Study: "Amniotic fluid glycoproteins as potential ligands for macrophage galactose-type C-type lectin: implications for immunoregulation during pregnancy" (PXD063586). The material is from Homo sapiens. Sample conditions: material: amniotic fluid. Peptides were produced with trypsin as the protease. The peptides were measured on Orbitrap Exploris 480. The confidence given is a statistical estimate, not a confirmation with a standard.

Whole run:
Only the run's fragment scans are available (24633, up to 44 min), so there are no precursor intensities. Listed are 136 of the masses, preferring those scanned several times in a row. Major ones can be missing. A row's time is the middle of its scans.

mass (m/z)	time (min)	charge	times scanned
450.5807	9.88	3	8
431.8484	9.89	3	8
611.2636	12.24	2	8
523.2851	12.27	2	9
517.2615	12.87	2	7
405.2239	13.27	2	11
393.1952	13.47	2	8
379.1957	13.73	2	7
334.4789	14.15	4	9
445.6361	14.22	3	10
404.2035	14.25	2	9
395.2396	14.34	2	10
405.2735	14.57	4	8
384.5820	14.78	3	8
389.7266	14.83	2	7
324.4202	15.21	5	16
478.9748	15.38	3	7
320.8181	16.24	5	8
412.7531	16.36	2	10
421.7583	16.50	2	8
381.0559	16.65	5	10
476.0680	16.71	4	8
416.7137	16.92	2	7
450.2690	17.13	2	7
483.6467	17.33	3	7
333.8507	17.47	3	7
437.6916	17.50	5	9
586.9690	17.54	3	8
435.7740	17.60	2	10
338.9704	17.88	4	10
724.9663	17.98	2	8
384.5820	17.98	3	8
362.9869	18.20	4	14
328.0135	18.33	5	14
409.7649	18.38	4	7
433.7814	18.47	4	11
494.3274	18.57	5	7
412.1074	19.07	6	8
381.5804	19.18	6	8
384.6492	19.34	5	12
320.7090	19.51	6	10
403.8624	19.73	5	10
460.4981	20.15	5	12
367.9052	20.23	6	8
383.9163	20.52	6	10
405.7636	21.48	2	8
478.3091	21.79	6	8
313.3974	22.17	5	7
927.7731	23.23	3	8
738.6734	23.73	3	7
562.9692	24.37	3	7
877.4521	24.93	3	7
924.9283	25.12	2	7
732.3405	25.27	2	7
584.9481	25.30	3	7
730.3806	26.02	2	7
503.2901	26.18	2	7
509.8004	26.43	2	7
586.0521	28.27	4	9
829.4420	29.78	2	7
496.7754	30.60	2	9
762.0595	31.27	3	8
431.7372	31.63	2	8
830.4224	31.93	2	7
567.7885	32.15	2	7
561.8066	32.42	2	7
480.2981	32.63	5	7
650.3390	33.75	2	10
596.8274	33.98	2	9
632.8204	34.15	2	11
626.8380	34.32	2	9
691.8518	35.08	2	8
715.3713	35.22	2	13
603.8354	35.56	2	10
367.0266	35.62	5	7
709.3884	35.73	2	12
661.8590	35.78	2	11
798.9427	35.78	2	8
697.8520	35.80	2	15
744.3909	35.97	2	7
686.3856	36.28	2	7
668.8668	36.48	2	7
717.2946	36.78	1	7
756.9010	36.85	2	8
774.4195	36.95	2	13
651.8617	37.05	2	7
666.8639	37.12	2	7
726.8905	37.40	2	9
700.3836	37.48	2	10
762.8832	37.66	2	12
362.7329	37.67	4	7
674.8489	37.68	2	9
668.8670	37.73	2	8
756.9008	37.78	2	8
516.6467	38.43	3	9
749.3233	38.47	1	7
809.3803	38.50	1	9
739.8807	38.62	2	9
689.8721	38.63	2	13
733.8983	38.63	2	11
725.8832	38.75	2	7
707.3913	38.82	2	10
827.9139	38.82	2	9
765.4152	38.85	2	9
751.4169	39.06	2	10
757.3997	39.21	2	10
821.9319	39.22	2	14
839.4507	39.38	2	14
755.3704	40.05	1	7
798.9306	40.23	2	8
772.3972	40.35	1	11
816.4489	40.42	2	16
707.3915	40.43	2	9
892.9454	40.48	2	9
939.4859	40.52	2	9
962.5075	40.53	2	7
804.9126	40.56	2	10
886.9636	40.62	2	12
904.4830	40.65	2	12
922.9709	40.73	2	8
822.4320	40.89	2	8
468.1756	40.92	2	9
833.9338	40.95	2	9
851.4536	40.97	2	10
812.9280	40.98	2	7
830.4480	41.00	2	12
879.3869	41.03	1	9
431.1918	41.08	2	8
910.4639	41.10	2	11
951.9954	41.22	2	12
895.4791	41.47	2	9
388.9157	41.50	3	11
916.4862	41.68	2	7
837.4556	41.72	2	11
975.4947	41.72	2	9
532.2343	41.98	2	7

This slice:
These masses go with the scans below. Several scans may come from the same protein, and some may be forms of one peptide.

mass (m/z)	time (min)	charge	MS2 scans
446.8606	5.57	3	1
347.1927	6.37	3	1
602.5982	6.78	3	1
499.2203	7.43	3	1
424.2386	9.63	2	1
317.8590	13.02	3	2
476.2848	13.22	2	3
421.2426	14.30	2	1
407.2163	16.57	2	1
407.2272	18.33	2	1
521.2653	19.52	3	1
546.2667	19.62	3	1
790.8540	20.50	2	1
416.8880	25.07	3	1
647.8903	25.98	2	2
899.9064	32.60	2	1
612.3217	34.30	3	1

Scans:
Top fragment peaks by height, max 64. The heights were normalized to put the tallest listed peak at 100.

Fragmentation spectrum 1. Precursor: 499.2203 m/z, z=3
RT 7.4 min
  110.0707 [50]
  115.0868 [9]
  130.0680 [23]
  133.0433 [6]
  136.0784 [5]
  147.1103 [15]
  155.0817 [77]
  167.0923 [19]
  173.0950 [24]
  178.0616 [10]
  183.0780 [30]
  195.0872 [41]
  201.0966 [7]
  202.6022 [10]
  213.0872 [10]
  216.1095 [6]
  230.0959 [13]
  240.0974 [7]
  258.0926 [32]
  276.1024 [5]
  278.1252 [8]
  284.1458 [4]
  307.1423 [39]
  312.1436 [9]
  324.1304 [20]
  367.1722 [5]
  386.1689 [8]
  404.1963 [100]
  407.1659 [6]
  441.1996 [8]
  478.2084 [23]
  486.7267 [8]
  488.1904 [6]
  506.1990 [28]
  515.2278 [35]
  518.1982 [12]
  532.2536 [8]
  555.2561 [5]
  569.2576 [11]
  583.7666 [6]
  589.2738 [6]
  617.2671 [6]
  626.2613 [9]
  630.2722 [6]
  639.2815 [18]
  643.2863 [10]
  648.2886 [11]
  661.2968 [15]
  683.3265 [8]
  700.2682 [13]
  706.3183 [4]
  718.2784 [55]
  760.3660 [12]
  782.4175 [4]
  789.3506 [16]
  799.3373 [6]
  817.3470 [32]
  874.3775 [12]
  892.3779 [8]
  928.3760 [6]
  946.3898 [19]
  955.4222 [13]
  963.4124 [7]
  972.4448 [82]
Putative IDs: {"EAEGHPDVEQPC[Carbamidomethyl]K": "99%"}
Explained peaks: y3 at 404.1963; y8 at 972.4448; b7-H2O at 718.2784; imm H at 110.0707; internal-GH at 195.0872; y2 at 307.1423; y4-NH3 at 515.2278; b8-H2O at 817.3470; internal-PC[Carbamidomethyl] at 258.0926; b2-H2O at 183.0780; b5-H2O at 506.1990; a2 at 173.0950; y8-NH3++ at 478.2084; internal-EGH at 324.1304; b9-H2O at 946.3898; internal-GH-CO at 167.0923; y11-H2O++ at 639.2815; y1 at 147.1103; y5 at 661.2968; internal-PC[Carbamidomethyl]-CO at 230.0959; y8-NH3 at 955.4222; y6 at 760.3660; y11++ at 648.2886; internal-PDVEQ at 569.2576; y3++ at 202.6022; y5-H2O at 643.2863; internal-PD at 213.0872; internal-PDVE at 441.1996; y4 at 532.2536; y8++ at 486.7267; internal-GHPD at 407.1659; imm C(cam) at 133.0433; y10++ at 583.7666; y9++ at 555.2561

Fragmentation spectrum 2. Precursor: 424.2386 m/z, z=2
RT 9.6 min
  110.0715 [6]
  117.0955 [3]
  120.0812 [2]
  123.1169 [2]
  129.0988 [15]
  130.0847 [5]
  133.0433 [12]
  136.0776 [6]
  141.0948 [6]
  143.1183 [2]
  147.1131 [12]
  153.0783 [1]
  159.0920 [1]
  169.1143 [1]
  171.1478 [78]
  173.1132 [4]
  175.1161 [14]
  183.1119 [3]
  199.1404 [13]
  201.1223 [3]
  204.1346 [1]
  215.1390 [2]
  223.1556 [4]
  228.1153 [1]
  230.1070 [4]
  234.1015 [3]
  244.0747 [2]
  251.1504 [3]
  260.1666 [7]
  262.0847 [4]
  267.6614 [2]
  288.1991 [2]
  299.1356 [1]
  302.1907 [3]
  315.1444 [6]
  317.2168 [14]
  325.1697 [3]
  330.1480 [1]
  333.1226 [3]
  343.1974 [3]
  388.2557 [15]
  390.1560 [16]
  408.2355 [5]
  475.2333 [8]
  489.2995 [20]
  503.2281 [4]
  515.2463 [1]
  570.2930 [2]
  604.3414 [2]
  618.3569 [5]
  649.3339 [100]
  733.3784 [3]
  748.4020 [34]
Putative IDs: {"VVC[Carbamidomethyl]TAGLK": "99%"}
Explained peaks: y6 at 649.3339; a2 at 171.1478; y7 at 748.4020; y5 at 489.2995; y4 at 388.2557; y3 at 317.2168; b2 at 199.1404; y1 at 147.1131; imm C(cam) at 133.0433; y1-NH3 at 130.0847; internal-C[Carbamidomethyl]T at 262.0847; internal-C[Carbamidomethyl]TA at 333.1226; y6++ at 325.1697; internal-TAGL at 343.1974; internal-C[Carbamidomethyl]T-H2O at 244.0747

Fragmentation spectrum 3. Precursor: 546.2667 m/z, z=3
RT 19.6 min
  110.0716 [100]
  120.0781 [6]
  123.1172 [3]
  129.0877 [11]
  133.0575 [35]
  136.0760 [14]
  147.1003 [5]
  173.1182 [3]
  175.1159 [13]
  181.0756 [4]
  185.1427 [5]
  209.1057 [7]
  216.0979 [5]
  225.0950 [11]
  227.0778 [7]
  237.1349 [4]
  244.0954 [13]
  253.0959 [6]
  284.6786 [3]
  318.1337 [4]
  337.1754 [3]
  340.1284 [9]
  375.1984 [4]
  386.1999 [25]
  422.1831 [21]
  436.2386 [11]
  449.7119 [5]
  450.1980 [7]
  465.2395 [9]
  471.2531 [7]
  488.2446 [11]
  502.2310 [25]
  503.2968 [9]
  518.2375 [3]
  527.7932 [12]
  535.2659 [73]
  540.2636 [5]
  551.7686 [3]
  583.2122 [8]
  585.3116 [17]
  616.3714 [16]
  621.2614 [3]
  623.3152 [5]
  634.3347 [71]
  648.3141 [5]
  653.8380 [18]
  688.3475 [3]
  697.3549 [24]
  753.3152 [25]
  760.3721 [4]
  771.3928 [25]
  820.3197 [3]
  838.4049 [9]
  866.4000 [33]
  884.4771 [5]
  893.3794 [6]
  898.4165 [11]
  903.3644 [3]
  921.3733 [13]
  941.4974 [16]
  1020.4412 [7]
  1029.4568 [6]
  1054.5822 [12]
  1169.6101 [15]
Putative IDs: {"DQSHDLGLHVLSC[Carbamidomethyl]R": "99%"}
Explained peaks: imm H at 110.0716; y4 at 535.2659; y5 at 634.3347; b8 at 866.4000; y6 at 771.3928; y6++ at 386.1999; b9++ at 502.2310; b7 at 753.3152; y12++ at 697.3549; y3 at 422.1831; y11++ at 653.8380; y10++ at 585.3116; y8 at 941.4974; y10 at 1169.6101; b2 at 244.0954; y9 at 1054.5822; y9++ at 527.7932; a8 at 838.4049; y12+++ at 465.2395; b5 at 583.2122; y8++ at 471.2531; precursor-H2O+++ at 540.2636; a2 at 216.0979; y7 at 884.4771; internal-HV at 237.1349; y12-H2O++ at 688.3475; b10++ at 551.7686; y4-NH3 at 518.2375

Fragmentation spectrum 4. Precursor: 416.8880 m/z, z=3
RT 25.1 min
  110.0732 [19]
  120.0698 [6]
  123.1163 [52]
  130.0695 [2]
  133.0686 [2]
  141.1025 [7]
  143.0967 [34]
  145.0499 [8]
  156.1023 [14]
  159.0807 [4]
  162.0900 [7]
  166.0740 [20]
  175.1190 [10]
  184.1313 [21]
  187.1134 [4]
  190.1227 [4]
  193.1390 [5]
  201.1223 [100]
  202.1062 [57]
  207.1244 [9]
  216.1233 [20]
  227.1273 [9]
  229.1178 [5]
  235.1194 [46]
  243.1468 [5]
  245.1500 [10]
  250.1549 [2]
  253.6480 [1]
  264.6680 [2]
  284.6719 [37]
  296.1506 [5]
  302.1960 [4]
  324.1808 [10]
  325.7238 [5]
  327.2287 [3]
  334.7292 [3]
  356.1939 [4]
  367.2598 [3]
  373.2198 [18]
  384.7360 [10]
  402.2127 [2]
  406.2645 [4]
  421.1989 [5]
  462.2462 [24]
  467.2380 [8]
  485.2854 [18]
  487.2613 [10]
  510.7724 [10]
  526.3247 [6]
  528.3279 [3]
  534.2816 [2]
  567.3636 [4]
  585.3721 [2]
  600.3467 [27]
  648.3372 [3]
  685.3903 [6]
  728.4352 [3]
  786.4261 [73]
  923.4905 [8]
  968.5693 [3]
Putative IDs: {"DIPHWLNPTR": "99%"}
Explained peaks: a2 at 201.1223; y6 at 786.4261; y5 at 600.3467; y7++ at 462.2462; imm H at 110.0732; y3 at 373.2198; y8++ at 510.7724; y4 at 487.2613; y1 at 175.1190; y7 at 923.4905; b2 at 229.1178; internal-PHW at 421.1989; y3-NH3 at 356.1939; y3++ at 187.1134; internal-IPHW at 534.2816

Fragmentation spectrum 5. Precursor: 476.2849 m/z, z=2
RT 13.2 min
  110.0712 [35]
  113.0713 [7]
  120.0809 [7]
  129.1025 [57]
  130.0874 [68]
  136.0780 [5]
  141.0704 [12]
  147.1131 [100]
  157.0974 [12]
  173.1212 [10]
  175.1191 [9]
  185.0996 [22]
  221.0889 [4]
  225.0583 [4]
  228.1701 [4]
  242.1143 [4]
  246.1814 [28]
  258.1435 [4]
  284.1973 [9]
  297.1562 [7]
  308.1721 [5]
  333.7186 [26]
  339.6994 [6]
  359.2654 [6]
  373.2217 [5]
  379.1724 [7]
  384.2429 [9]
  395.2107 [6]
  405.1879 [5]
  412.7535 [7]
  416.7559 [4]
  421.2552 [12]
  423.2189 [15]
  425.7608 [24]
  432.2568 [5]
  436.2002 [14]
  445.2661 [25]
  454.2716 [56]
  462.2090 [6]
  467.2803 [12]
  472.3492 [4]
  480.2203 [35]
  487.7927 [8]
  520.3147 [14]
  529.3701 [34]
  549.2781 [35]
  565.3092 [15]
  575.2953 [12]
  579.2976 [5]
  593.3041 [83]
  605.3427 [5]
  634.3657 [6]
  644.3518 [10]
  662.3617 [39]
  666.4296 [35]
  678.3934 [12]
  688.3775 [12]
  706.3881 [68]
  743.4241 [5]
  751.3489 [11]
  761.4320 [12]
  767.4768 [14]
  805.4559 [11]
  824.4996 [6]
Putative IDs: {"DVQHLLVK": "90%"}
Explained peaks: y1 at 147.1131; b5 at 593.3041; y1-NH3 at 130.0874; b6 at 706.3881; y1-H2O at 129.1025; b4 at 480.2203; imm H at 110.0712; y2 at 246.1814; a5 at 565.3092; a6 at 678.3934; b5-H2O at 575.2953; precursor-H2O++ at 467.2803; b6-H2O at 688.3775; b7 at 805.4559; b5++ at 297.1562; b4-H2O at 462.2090; y3 at 359.2654; y2-H2O at 228.1701; y4 at 472.3492

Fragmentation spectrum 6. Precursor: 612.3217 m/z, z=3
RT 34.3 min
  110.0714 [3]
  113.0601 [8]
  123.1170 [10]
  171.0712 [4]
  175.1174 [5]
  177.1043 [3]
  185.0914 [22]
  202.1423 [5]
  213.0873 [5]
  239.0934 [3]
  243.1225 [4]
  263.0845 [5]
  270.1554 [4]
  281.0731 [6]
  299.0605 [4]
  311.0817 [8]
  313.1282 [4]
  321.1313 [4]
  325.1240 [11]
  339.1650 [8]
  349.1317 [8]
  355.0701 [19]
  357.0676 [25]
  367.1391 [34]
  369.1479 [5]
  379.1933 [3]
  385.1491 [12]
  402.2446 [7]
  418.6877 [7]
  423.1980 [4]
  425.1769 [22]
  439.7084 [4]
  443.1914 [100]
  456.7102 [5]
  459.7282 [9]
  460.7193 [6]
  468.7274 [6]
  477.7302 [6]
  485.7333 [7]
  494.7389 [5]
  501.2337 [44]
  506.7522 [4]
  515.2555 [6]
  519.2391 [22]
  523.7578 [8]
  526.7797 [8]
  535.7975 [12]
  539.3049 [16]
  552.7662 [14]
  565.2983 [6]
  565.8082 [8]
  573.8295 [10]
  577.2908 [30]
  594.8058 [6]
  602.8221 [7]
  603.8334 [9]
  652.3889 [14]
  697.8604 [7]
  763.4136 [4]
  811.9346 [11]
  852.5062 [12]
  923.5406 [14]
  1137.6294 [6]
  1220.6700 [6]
Putative IDs: {"DPPLQM[Oxidation]DVASILHLNR": "99%"}
Explained peaks: a2 at 185.0914; y4 at 539.3049; y8 at 923.5406; y5 at 652.3889; y7 at 852.5062; y14++ at 811.9346; y12-H2O++ at 697.8604; y3 at 402.2446; y10 at 1137.6294; y11-CH4SO at 1220.6700; y1 at 175.1174; b2 at 213.0873; y4++ at 270.1554; y13++ at 763.4136; imm H at 110.0714

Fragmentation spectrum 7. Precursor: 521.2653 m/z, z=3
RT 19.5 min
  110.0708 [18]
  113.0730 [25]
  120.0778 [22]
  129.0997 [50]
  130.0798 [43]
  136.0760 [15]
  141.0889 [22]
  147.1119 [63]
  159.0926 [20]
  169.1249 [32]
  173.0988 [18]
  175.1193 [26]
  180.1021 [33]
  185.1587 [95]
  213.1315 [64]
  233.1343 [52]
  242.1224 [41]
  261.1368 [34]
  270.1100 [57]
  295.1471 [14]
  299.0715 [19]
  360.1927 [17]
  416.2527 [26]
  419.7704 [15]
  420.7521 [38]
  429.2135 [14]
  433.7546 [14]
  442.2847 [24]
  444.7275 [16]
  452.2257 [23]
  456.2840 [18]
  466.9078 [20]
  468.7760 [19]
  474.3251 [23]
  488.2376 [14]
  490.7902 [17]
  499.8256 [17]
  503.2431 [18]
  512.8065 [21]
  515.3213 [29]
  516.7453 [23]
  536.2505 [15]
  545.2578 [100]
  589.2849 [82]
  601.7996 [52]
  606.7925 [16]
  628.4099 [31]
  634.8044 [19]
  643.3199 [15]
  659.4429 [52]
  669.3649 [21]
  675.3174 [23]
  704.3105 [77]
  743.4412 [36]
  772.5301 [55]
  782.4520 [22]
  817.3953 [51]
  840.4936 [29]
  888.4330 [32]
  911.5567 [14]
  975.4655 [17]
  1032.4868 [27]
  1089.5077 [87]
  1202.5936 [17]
Putative IDs: {"VLM[Oxidation]LGGSALN[Deamidated]HNYR": "99%"}
Explained peaks: y10++ at 545.2578; y10 at 1089.5077; y4 at 589.2849; y5 at 704.3105; y11++ at 601.7996; y6 at 817.3953; y7 at 888.4330; y9 at 1032.4868; y1 at 175.1193; y3 at 452.2257; y9++ at 516.7453; y12++ at 675.3174; imm H at 110.0708; y11 at 1202.5936; b3 at 360.1927; y8 at 975.4655; imm Y at 136.0760; y12-CH4SO++ at 643.3199; y10-H2O++ at 536.2505; y4++ at 295.1471; y8++ at 488.2376

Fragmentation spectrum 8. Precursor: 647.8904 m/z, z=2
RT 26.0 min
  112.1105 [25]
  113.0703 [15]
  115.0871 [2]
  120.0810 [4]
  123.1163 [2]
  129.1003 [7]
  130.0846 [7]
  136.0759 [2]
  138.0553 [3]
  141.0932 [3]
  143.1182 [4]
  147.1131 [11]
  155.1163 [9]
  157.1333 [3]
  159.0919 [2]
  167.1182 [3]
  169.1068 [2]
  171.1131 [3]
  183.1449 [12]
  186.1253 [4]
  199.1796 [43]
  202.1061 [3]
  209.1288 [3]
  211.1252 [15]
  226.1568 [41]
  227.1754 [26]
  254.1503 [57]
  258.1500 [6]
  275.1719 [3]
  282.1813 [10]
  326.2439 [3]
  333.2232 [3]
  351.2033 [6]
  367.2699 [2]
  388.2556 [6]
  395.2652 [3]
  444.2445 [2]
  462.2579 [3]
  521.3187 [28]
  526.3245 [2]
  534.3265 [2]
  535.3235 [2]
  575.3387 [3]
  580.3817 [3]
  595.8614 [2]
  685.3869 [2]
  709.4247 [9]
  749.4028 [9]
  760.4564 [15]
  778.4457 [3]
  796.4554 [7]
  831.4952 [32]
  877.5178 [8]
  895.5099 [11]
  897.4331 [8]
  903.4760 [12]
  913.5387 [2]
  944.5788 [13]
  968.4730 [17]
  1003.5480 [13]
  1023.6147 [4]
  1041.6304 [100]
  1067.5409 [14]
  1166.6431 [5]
Putative IDs: unknown

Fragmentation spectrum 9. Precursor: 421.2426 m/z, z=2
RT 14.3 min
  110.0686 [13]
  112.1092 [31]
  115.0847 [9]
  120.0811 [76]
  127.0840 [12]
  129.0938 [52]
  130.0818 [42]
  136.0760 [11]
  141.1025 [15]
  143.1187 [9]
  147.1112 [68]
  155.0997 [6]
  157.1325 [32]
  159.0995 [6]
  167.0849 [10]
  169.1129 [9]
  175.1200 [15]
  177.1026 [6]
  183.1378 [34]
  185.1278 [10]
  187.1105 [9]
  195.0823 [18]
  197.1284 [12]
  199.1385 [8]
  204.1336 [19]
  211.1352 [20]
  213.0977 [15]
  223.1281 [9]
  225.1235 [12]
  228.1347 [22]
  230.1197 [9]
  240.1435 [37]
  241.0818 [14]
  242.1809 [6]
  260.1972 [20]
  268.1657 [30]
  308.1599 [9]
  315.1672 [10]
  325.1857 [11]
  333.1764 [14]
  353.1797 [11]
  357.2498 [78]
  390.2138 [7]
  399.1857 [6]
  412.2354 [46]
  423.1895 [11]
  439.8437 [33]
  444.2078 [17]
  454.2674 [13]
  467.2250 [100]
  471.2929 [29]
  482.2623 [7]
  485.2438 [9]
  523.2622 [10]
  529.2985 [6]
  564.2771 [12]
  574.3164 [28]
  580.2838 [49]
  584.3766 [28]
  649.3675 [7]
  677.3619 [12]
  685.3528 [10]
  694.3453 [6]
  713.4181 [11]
Putative IDs: {"QELNPLK": "99%"}
Explained peaks: b4-H2O at 467.2250; y3 at 357.2498; y1 at 147.1112; precursor-H2O++ at 412.2354; y4 at 471.2929; y5 at 584.3766; y2 at 260.1972; b2-NH3 at 241.0818; y4-NH3 at 454.2674; b6-H2O at 677.3619; b5-H2O at 564.2771; b3-H2O at 353.1797; y6 at 713.4181; internal-LNP at 325.1857

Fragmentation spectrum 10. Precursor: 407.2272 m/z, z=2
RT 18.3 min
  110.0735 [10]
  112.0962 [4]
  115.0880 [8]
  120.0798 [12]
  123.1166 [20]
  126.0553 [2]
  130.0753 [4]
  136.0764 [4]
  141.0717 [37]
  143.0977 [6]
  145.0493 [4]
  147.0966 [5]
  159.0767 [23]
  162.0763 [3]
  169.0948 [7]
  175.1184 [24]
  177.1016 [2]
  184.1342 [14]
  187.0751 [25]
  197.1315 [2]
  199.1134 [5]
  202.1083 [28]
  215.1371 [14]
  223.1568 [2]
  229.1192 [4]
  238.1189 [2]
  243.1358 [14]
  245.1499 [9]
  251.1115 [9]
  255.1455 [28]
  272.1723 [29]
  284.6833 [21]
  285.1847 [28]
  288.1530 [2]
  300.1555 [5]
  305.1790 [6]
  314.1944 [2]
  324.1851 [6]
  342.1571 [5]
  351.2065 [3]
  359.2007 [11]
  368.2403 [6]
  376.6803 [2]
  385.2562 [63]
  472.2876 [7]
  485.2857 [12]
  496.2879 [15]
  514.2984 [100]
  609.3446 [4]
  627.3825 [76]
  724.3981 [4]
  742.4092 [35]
Putative IDs: {"ADLELPR": "99%"}
Explained peaks: y4 at 514.2984; y5 at 627.3825; y3 at 385.2562; y6 at 742.4092; y2 at 272.1723; y2-NH3 at 255.1455; y1 at 175.1184; a2 at 159.0767; y4-H2O at 496.2879; internal-LE at 243.1358; internal-LE-CO at 215.1371; b3 at 300.1555; y6-H2O at 724.3981; internal-DL at 229.1192; y5++ at 314.1944

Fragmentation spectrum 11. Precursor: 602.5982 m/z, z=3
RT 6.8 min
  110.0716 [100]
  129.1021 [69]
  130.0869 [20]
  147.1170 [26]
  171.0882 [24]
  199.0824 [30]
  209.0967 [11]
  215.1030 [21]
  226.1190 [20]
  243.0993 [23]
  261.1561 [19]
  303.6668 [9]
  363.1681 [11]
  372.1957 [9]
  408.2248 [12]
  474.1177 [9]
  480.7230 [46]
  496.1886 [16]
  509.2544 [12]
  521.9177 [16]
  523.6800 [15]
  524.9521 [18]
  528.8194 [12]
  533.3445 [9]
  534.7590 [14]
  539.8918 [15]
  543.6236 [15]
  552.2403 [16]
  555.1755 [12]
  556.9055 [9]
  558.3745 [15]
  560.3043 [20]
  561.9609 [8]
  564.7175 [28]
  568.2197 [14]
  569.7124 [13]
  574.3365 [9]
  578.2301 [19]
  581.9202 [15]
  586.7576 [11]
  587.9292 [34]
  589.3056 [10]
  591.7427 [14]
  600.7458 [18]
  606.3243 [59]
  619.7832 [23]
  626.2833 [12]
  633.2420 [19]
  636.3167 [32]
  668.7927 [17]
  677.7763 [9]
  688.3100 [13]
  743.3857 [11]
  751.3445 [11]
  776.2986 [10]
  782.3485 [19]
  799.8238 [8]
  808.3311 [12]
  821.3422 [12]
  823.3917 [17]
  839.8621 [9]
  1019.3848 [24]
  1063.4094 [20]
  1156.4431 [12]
Putative IDs: {"[Delta:H(2)C(2)]-TDTSHHDQDHPTFNK": "85%"}
Explained peaks: imm H at 110.0716; y1-H2O at 129.1021; y5 at 606.3243; b2 at 243.0993; y10++ at 619.7832; a2 at 215.1030; b9 at 1063.4094; y1-NH3 at 130.0869; y2 at 261.1561; y13++ at 782.3485; b10++ at 600.7458; y11++ at 688.3100; b14-H2O++ at 821.3422; y3 at 408.2248; internal-TFN at 363.1681; y6 at 743.3857; y5-NH3 at 589.3056; y14++ at 839.8621; y6++ at 372.1957; y5++ at 303.6668

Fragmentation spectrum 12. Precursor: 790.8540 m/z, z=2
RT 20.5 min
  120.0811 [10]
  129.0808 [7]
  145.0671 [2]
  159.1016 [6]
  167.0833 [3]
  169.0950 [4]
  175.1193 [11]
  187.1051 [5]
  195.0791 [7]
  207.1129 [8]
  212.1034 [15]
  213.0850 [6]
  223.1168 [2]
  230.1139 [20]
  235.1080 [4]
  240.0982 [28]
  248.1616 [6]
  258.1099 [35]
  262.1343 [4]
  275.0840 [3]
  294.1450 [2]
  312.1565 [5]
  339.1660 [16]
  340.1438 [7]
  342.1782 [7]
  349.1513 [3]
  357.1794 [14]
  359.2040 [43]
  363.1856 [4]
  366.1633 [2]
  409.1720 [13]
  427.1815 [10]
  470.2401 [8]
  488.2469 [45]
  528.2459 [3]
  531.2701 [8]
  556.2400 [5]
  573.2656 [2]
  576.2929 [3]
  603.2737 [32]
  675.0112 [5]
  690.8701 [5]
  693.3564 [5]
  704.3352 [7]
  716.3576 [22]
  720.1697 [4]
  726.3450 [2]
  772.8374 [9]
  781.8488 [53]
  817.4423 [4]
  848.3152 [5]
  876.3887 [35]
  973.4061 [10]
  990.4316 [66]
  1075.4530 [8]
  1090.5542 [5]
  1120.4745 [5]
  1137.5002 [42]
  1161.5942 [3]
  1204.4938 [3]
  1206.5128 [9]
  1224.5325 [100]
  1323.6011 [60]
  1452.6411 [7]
Putative IDs: {"QEVSFNC[Carbamidomethyl]IDEPSR": "99%"}
Explained peaks: y10 at 1224.5325; y8 at 990.4316; y11 at 1323.6011; precursor-H2O++ at 781.8488; y4 at 488.2469; y3 at 359.2040; y9 at 1137.5002; y7 at 876.3887; b2 at 258.1099; y5 at 603.2737; b2-H2O at 240.0982; y6 at 716.3576; a2 at 230.1139; b3-H2O at 339.1660; b3 at 357.1794; y1 at 175.1193; imm F at 120.0811; b4-NH3 at 427.1815; y8-NH3 at 973.4061; y10-H2O at 1206.5128; b9-H2O at 1075.4530; internal-SF-CO at 207.1129; y4-H2O at 470.2401; y3-NH3 at 342.1782; y12 at 1452.6411; y9-NH3 at 1120.4745; internal-SF at 235.1080; b10-H2O at 1204.4938; internal-SFN at 349.1513; b5-H2O at 573.2656
Likely co-fragmented peptide: SGSSTASWIQNVDTK (2+, m/z 790.88): y2 at 248.1616; y3 at 363.1856; y7 at 817.4423; y9 at 1090.5542; y10 at 1161.5942

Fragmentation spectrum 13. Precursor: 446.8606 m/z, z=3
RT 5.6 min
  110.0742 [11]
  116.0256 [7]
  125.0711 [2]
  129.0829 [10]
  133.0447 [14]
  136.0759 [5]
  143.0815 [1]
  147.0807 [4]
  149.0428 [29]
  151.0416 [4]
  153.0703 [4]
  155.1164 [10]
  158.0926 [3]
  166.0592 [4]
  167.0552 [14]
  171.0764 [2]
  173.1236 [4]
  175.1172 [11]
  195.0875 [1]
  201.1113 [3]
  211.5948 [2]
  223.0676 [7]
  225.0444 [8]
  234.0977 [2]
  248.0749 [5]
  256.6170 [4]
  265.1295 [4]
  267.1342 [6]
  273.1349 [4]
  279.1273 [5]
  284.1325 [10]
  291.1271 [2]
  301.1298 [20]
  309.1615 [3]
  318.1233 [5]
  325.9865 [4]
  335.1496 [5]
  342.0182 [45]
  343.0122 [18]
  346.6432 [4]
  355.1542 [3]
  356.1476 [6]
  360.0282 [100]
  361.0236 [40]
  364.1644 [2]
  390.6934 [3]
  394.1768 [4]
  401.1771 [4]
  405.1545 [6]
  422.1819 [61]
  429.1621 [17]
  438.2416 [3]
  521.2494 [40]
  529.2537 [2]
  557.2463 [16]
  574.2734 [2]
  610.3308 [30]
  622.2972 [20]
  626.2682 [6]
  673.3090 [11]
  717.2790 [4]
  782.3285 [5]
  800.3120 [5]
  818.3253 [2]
Putative IDs: {"YHGAQC[Carbamidomethyl]TVSC[Carbamidomethyl]R": "99%"}
Explained peaks: y3 at 422.1819; y4 at 521.2494; y5 at 622.2972; b2 at 301.1298; b5 at 557.2463; imm C(cam) at 133.0447; y1 at 175.1172; y3-NH3 at 405.1545; b7-H2O at 800.3120; y2 at 335.1496; imm Y at 136.0759; y6 at 782.3285; b5++ at 279.1273; y2-NH3 at 318.1233; b6 at 717.2790; a2 at 273.1349; y1-NH3 at 158.0926; b7 at 818.3253; a5 at 529.2537; y3++ at 211.5948

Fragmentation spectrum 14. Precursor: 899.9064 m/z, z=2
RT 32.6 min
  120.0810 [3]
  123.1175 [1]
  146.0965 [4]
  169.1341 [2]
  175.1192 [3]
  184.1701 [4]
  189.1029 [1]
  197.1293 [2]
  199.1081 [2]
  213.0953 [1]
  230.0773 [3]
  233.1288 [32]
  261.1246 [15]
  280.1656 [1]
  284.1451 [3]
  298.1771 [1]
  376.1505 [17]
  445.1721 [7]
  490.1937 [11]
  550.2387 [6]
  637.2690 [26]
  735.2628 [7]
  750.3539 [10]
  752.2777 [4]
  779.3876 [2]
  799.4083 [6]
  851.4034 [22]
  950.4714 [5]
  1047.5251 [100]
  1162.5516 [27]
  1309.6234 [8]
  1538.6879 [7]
Putative IDs: {"[Delta:H(2)C(2)]-SFDNFDPVTLSSC[Carbamidomethyl]QR": "75%"}
Explained peaks: y9 at 1047.5251; a2 at 233.1288; b10 at 1162.5516; b5 at 637.2690; y7 at 851.4034; b3 at 376.1505; b2 at 261.1246; b4 at 490.1937; y6 at 750.3539; y11 at 1309.6234; y13 at 1538.6879; b6-NH3 at 735.2628; y4 at 550.2387; y8 at 950.4714; y1 at 175.1192; imm F at 120.0810; internal-DN at 230.0773; internal-PV at 197.1293; internal-PV-CO at 169.1341; internal-PVT at 298.1771; internal-PVT-H2O at 280.1656

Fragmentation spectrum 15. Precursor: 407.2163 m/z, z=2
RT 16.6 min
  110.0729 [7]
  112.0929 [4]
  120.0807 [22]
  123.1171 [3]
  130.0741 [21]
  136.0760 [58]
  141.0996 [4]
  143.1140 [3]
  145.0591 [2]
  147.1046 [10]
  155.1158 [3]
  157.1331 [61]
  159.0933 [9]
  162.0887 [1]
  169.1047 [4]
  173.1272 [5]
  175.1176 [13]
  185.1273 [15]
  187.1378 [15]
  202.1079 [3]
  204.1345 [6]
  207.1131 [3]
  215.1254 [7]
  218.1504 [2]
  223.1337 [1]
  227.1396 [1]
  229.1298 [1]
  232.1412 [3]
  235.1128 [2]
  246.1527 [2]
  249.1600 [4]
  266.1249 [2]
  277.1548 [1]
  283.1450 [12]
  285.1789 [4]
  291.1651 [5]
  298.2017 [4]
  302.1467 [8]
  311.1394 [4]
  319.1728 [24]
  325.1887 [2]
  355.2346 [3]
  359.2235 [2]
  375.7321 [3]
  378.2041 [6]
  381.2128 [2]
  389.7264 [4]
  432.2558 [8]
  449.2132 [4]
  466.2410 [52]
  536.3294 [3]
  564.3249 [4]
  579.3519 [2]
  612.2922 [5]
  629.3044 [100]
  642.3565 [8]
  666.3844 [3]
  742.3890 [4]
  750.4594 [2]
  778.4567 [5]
Putative IDs: {"ALYFSGR": "99%"}
Explained peaks: y5 at 629.3044; a2 at 157.1331; imm Y at 136.0760; y4 at 466.2410; y3 at 319.1728; imm F at 120.0807; b2 at 185.1273; y1 at 175.1176; internal-YF-CO at 283.1450; y3-NH3 at 302.1467; internal-YF at 311.1394; y6 at 742.3890; internal-LY-CO at 249.1600; y4-NH3 at 449.2132; y2 at 232.1412; internal-SG at 145.0591; internal-LY at 277.1548

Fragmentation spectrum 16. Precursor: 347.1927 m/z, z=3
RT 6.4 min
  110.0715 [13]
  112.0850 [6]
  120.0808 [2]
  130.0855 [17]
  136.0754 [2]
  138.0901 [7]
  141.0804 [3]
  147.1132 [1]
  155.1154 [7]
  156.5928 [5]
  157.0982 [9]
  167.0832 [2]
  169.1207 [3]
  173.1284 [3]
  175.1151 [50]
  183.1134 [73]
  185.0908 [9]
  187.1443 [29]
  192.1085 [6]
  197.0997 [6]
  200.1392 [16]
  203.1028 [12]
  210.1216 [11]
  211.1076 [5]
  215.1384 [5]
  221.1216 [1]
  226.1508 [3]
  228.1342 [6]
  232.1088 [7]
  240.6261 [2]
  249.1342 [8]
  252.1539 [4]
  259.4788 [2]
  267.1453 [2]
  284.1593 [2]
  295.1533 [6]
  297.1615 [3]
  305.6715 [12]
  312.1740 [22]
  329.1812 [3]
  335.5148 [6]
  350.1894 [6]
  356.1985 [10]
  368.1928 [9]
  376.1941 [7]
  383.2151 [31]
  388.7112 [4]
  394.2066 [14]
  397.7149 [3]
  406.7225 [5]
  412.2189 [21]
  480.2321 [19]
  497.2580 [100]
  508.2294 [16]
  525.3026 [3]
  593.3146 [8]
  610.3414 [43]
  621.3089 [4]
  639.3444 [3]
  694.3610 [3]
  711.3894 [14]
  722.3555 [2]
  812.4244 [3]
Putative IDs: {"QVTTINAHR": "99%"}
Explained peaks: y4 at 497.2580; y5 at 610.3414; y3 at 383.2151; internal-TI-CO at 187.1443; y2 at 312.1740; b4-H2O at 412.2189; y4-NH3 at 480.2321; a2 at 200.1392; y6 at 711.3894; imm H at 110.0715; internal-TT at 203.1028; y5++ at 305.6715; b2-H2O at 210.1216; y6++ at 356.1985; internal-TT-H2O at 185.0908; y5-NH3 at 593.3146; y4++ at 249.1342; y2-NH3 at 295.1533; b2 at 228.1342; y3++ at 192.1085; y7++ at 406.7225; internal-TI at 215.1384; y2++ at 156.5928; b2-NH3 at 211.1076; b6-H2O at 639.3444; b3 at 329.1812; y6-NH3 at 694.3610; y7-H2O++ at 397.7149; y5-NH3++ at 297.1615; b5-H2O at 525.3026

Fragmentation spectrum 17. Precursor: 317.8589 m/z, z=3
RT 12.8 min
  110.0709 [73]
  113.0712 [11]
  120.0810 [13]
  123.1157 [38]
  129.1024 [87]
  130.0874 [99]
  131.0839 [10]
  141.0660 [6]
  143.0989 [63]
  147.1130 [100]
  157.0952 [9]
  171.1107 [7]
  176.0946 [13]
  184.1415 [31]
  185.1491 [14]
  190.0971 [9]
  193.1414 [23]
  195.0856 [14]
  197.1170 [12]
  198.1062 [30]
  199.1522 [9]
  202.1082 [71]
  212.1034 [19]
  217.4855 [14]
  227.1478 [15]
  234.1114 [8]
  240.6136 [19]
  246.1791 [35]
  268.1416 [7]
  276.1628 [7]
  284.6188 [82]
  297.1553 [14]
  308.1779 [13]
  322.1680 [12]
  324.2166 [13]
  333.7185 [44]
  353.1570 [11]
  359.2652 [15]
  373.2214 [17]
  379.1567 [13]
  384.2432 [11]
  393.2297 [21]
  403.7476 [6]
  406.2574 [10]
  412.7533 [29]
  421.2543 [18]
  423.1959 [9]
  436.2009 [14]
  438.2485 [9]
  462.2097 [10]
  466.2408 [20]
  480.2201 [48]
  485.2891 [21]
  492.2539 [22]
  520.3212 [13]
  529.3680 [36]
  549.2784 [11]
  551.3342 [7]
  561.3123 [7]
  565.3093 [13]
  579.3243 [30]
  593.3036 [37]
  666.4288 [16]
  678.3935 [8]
Same neutral mass as scan 5, in a different charge state and at about the same time. Recurring here: that scan's b4, b5, b5++, y1, y2 and y3.
Putative IDs: {"DVQHLLVK": "95%"}
Explained peaks: y1 at 147.1130; y1-NH3 at 130.0874; y1-H2O at 129.1024; imm H at 110.0709; b4 at 480.2201; b5 at 593.3036; y2 at 246.1791; b4++ at 240.6136; y3 at 359.2652; b5++ at 297.1553; a5 at 565.3093; b4-H2O at 462.2097

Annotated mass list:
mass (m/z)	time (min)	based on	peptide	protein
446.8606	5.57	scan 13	YHGAQC[Carbamidomethyl]TVSC[Carbamidomethyl]R	PAPPA
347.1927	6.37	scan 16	QVTTINAHR	PAPPA
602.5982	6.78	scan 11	[Delta:H(2)C(2)]-TDTSHHDQDHPTFNK	SERPINA1
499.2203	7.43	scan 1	EAEGHPDVEQPC[Carbamidomethyl]K	PAPPA
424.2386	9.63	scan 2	VVC[Carbamidomethyl]TAGLK	PAPPA
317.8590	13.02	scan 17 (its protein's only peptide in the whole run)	DVQHLLVK	PCSK6 (rests on one peptide)
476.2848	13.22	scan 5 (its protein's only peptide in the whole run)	DVQHLLVK	PCSK6 (rests on one peptide)
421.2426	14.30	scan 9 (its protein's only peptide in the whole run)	QELNPLK	LACRT (rests on one peptide)
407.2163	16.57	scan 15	ALYFSGR	PAPPA
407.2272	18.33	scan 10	ADLELPR	PAPPA
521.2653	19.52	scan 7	VLM[Oxidation]LGGSALN[Deamidated]HNYR	PAPPA
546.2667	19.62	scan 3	DQSHDLGLHVLSC[Carbamidomethyl]R	PAPPA
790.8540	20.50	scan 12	QEVSFNC[Carbamidomethyl]IDEPSR	PAPPA
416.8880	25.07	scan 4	DIPHWLNPTR	PAPPA
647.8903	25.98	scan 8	not assigned	-
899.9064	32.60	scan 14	[Delta:H(2)C(2)]-SFDNFDPVTLSSC[Carbamidomethyl]QR (uncertain)	PAPPA, if the peptide is right
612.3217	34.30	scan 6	DPPLQM[Oxidation]DVASILHLNR	PAPPA

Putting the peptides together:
- Scans 1, 2, 3, 4, 6, 7, 10, 12, 13, 15 and 16: 11 peptides of Pappalysin-1 (PAPPA, Q13219). These scans cover residues 96-102, 110-116, 181-189, 237-250, 742-754, 891-906, 977-989, 1127-1140, 1233-1243, 1524-1533 and 1537-1544 of its 1627 residues. Scan 14 may belong here too.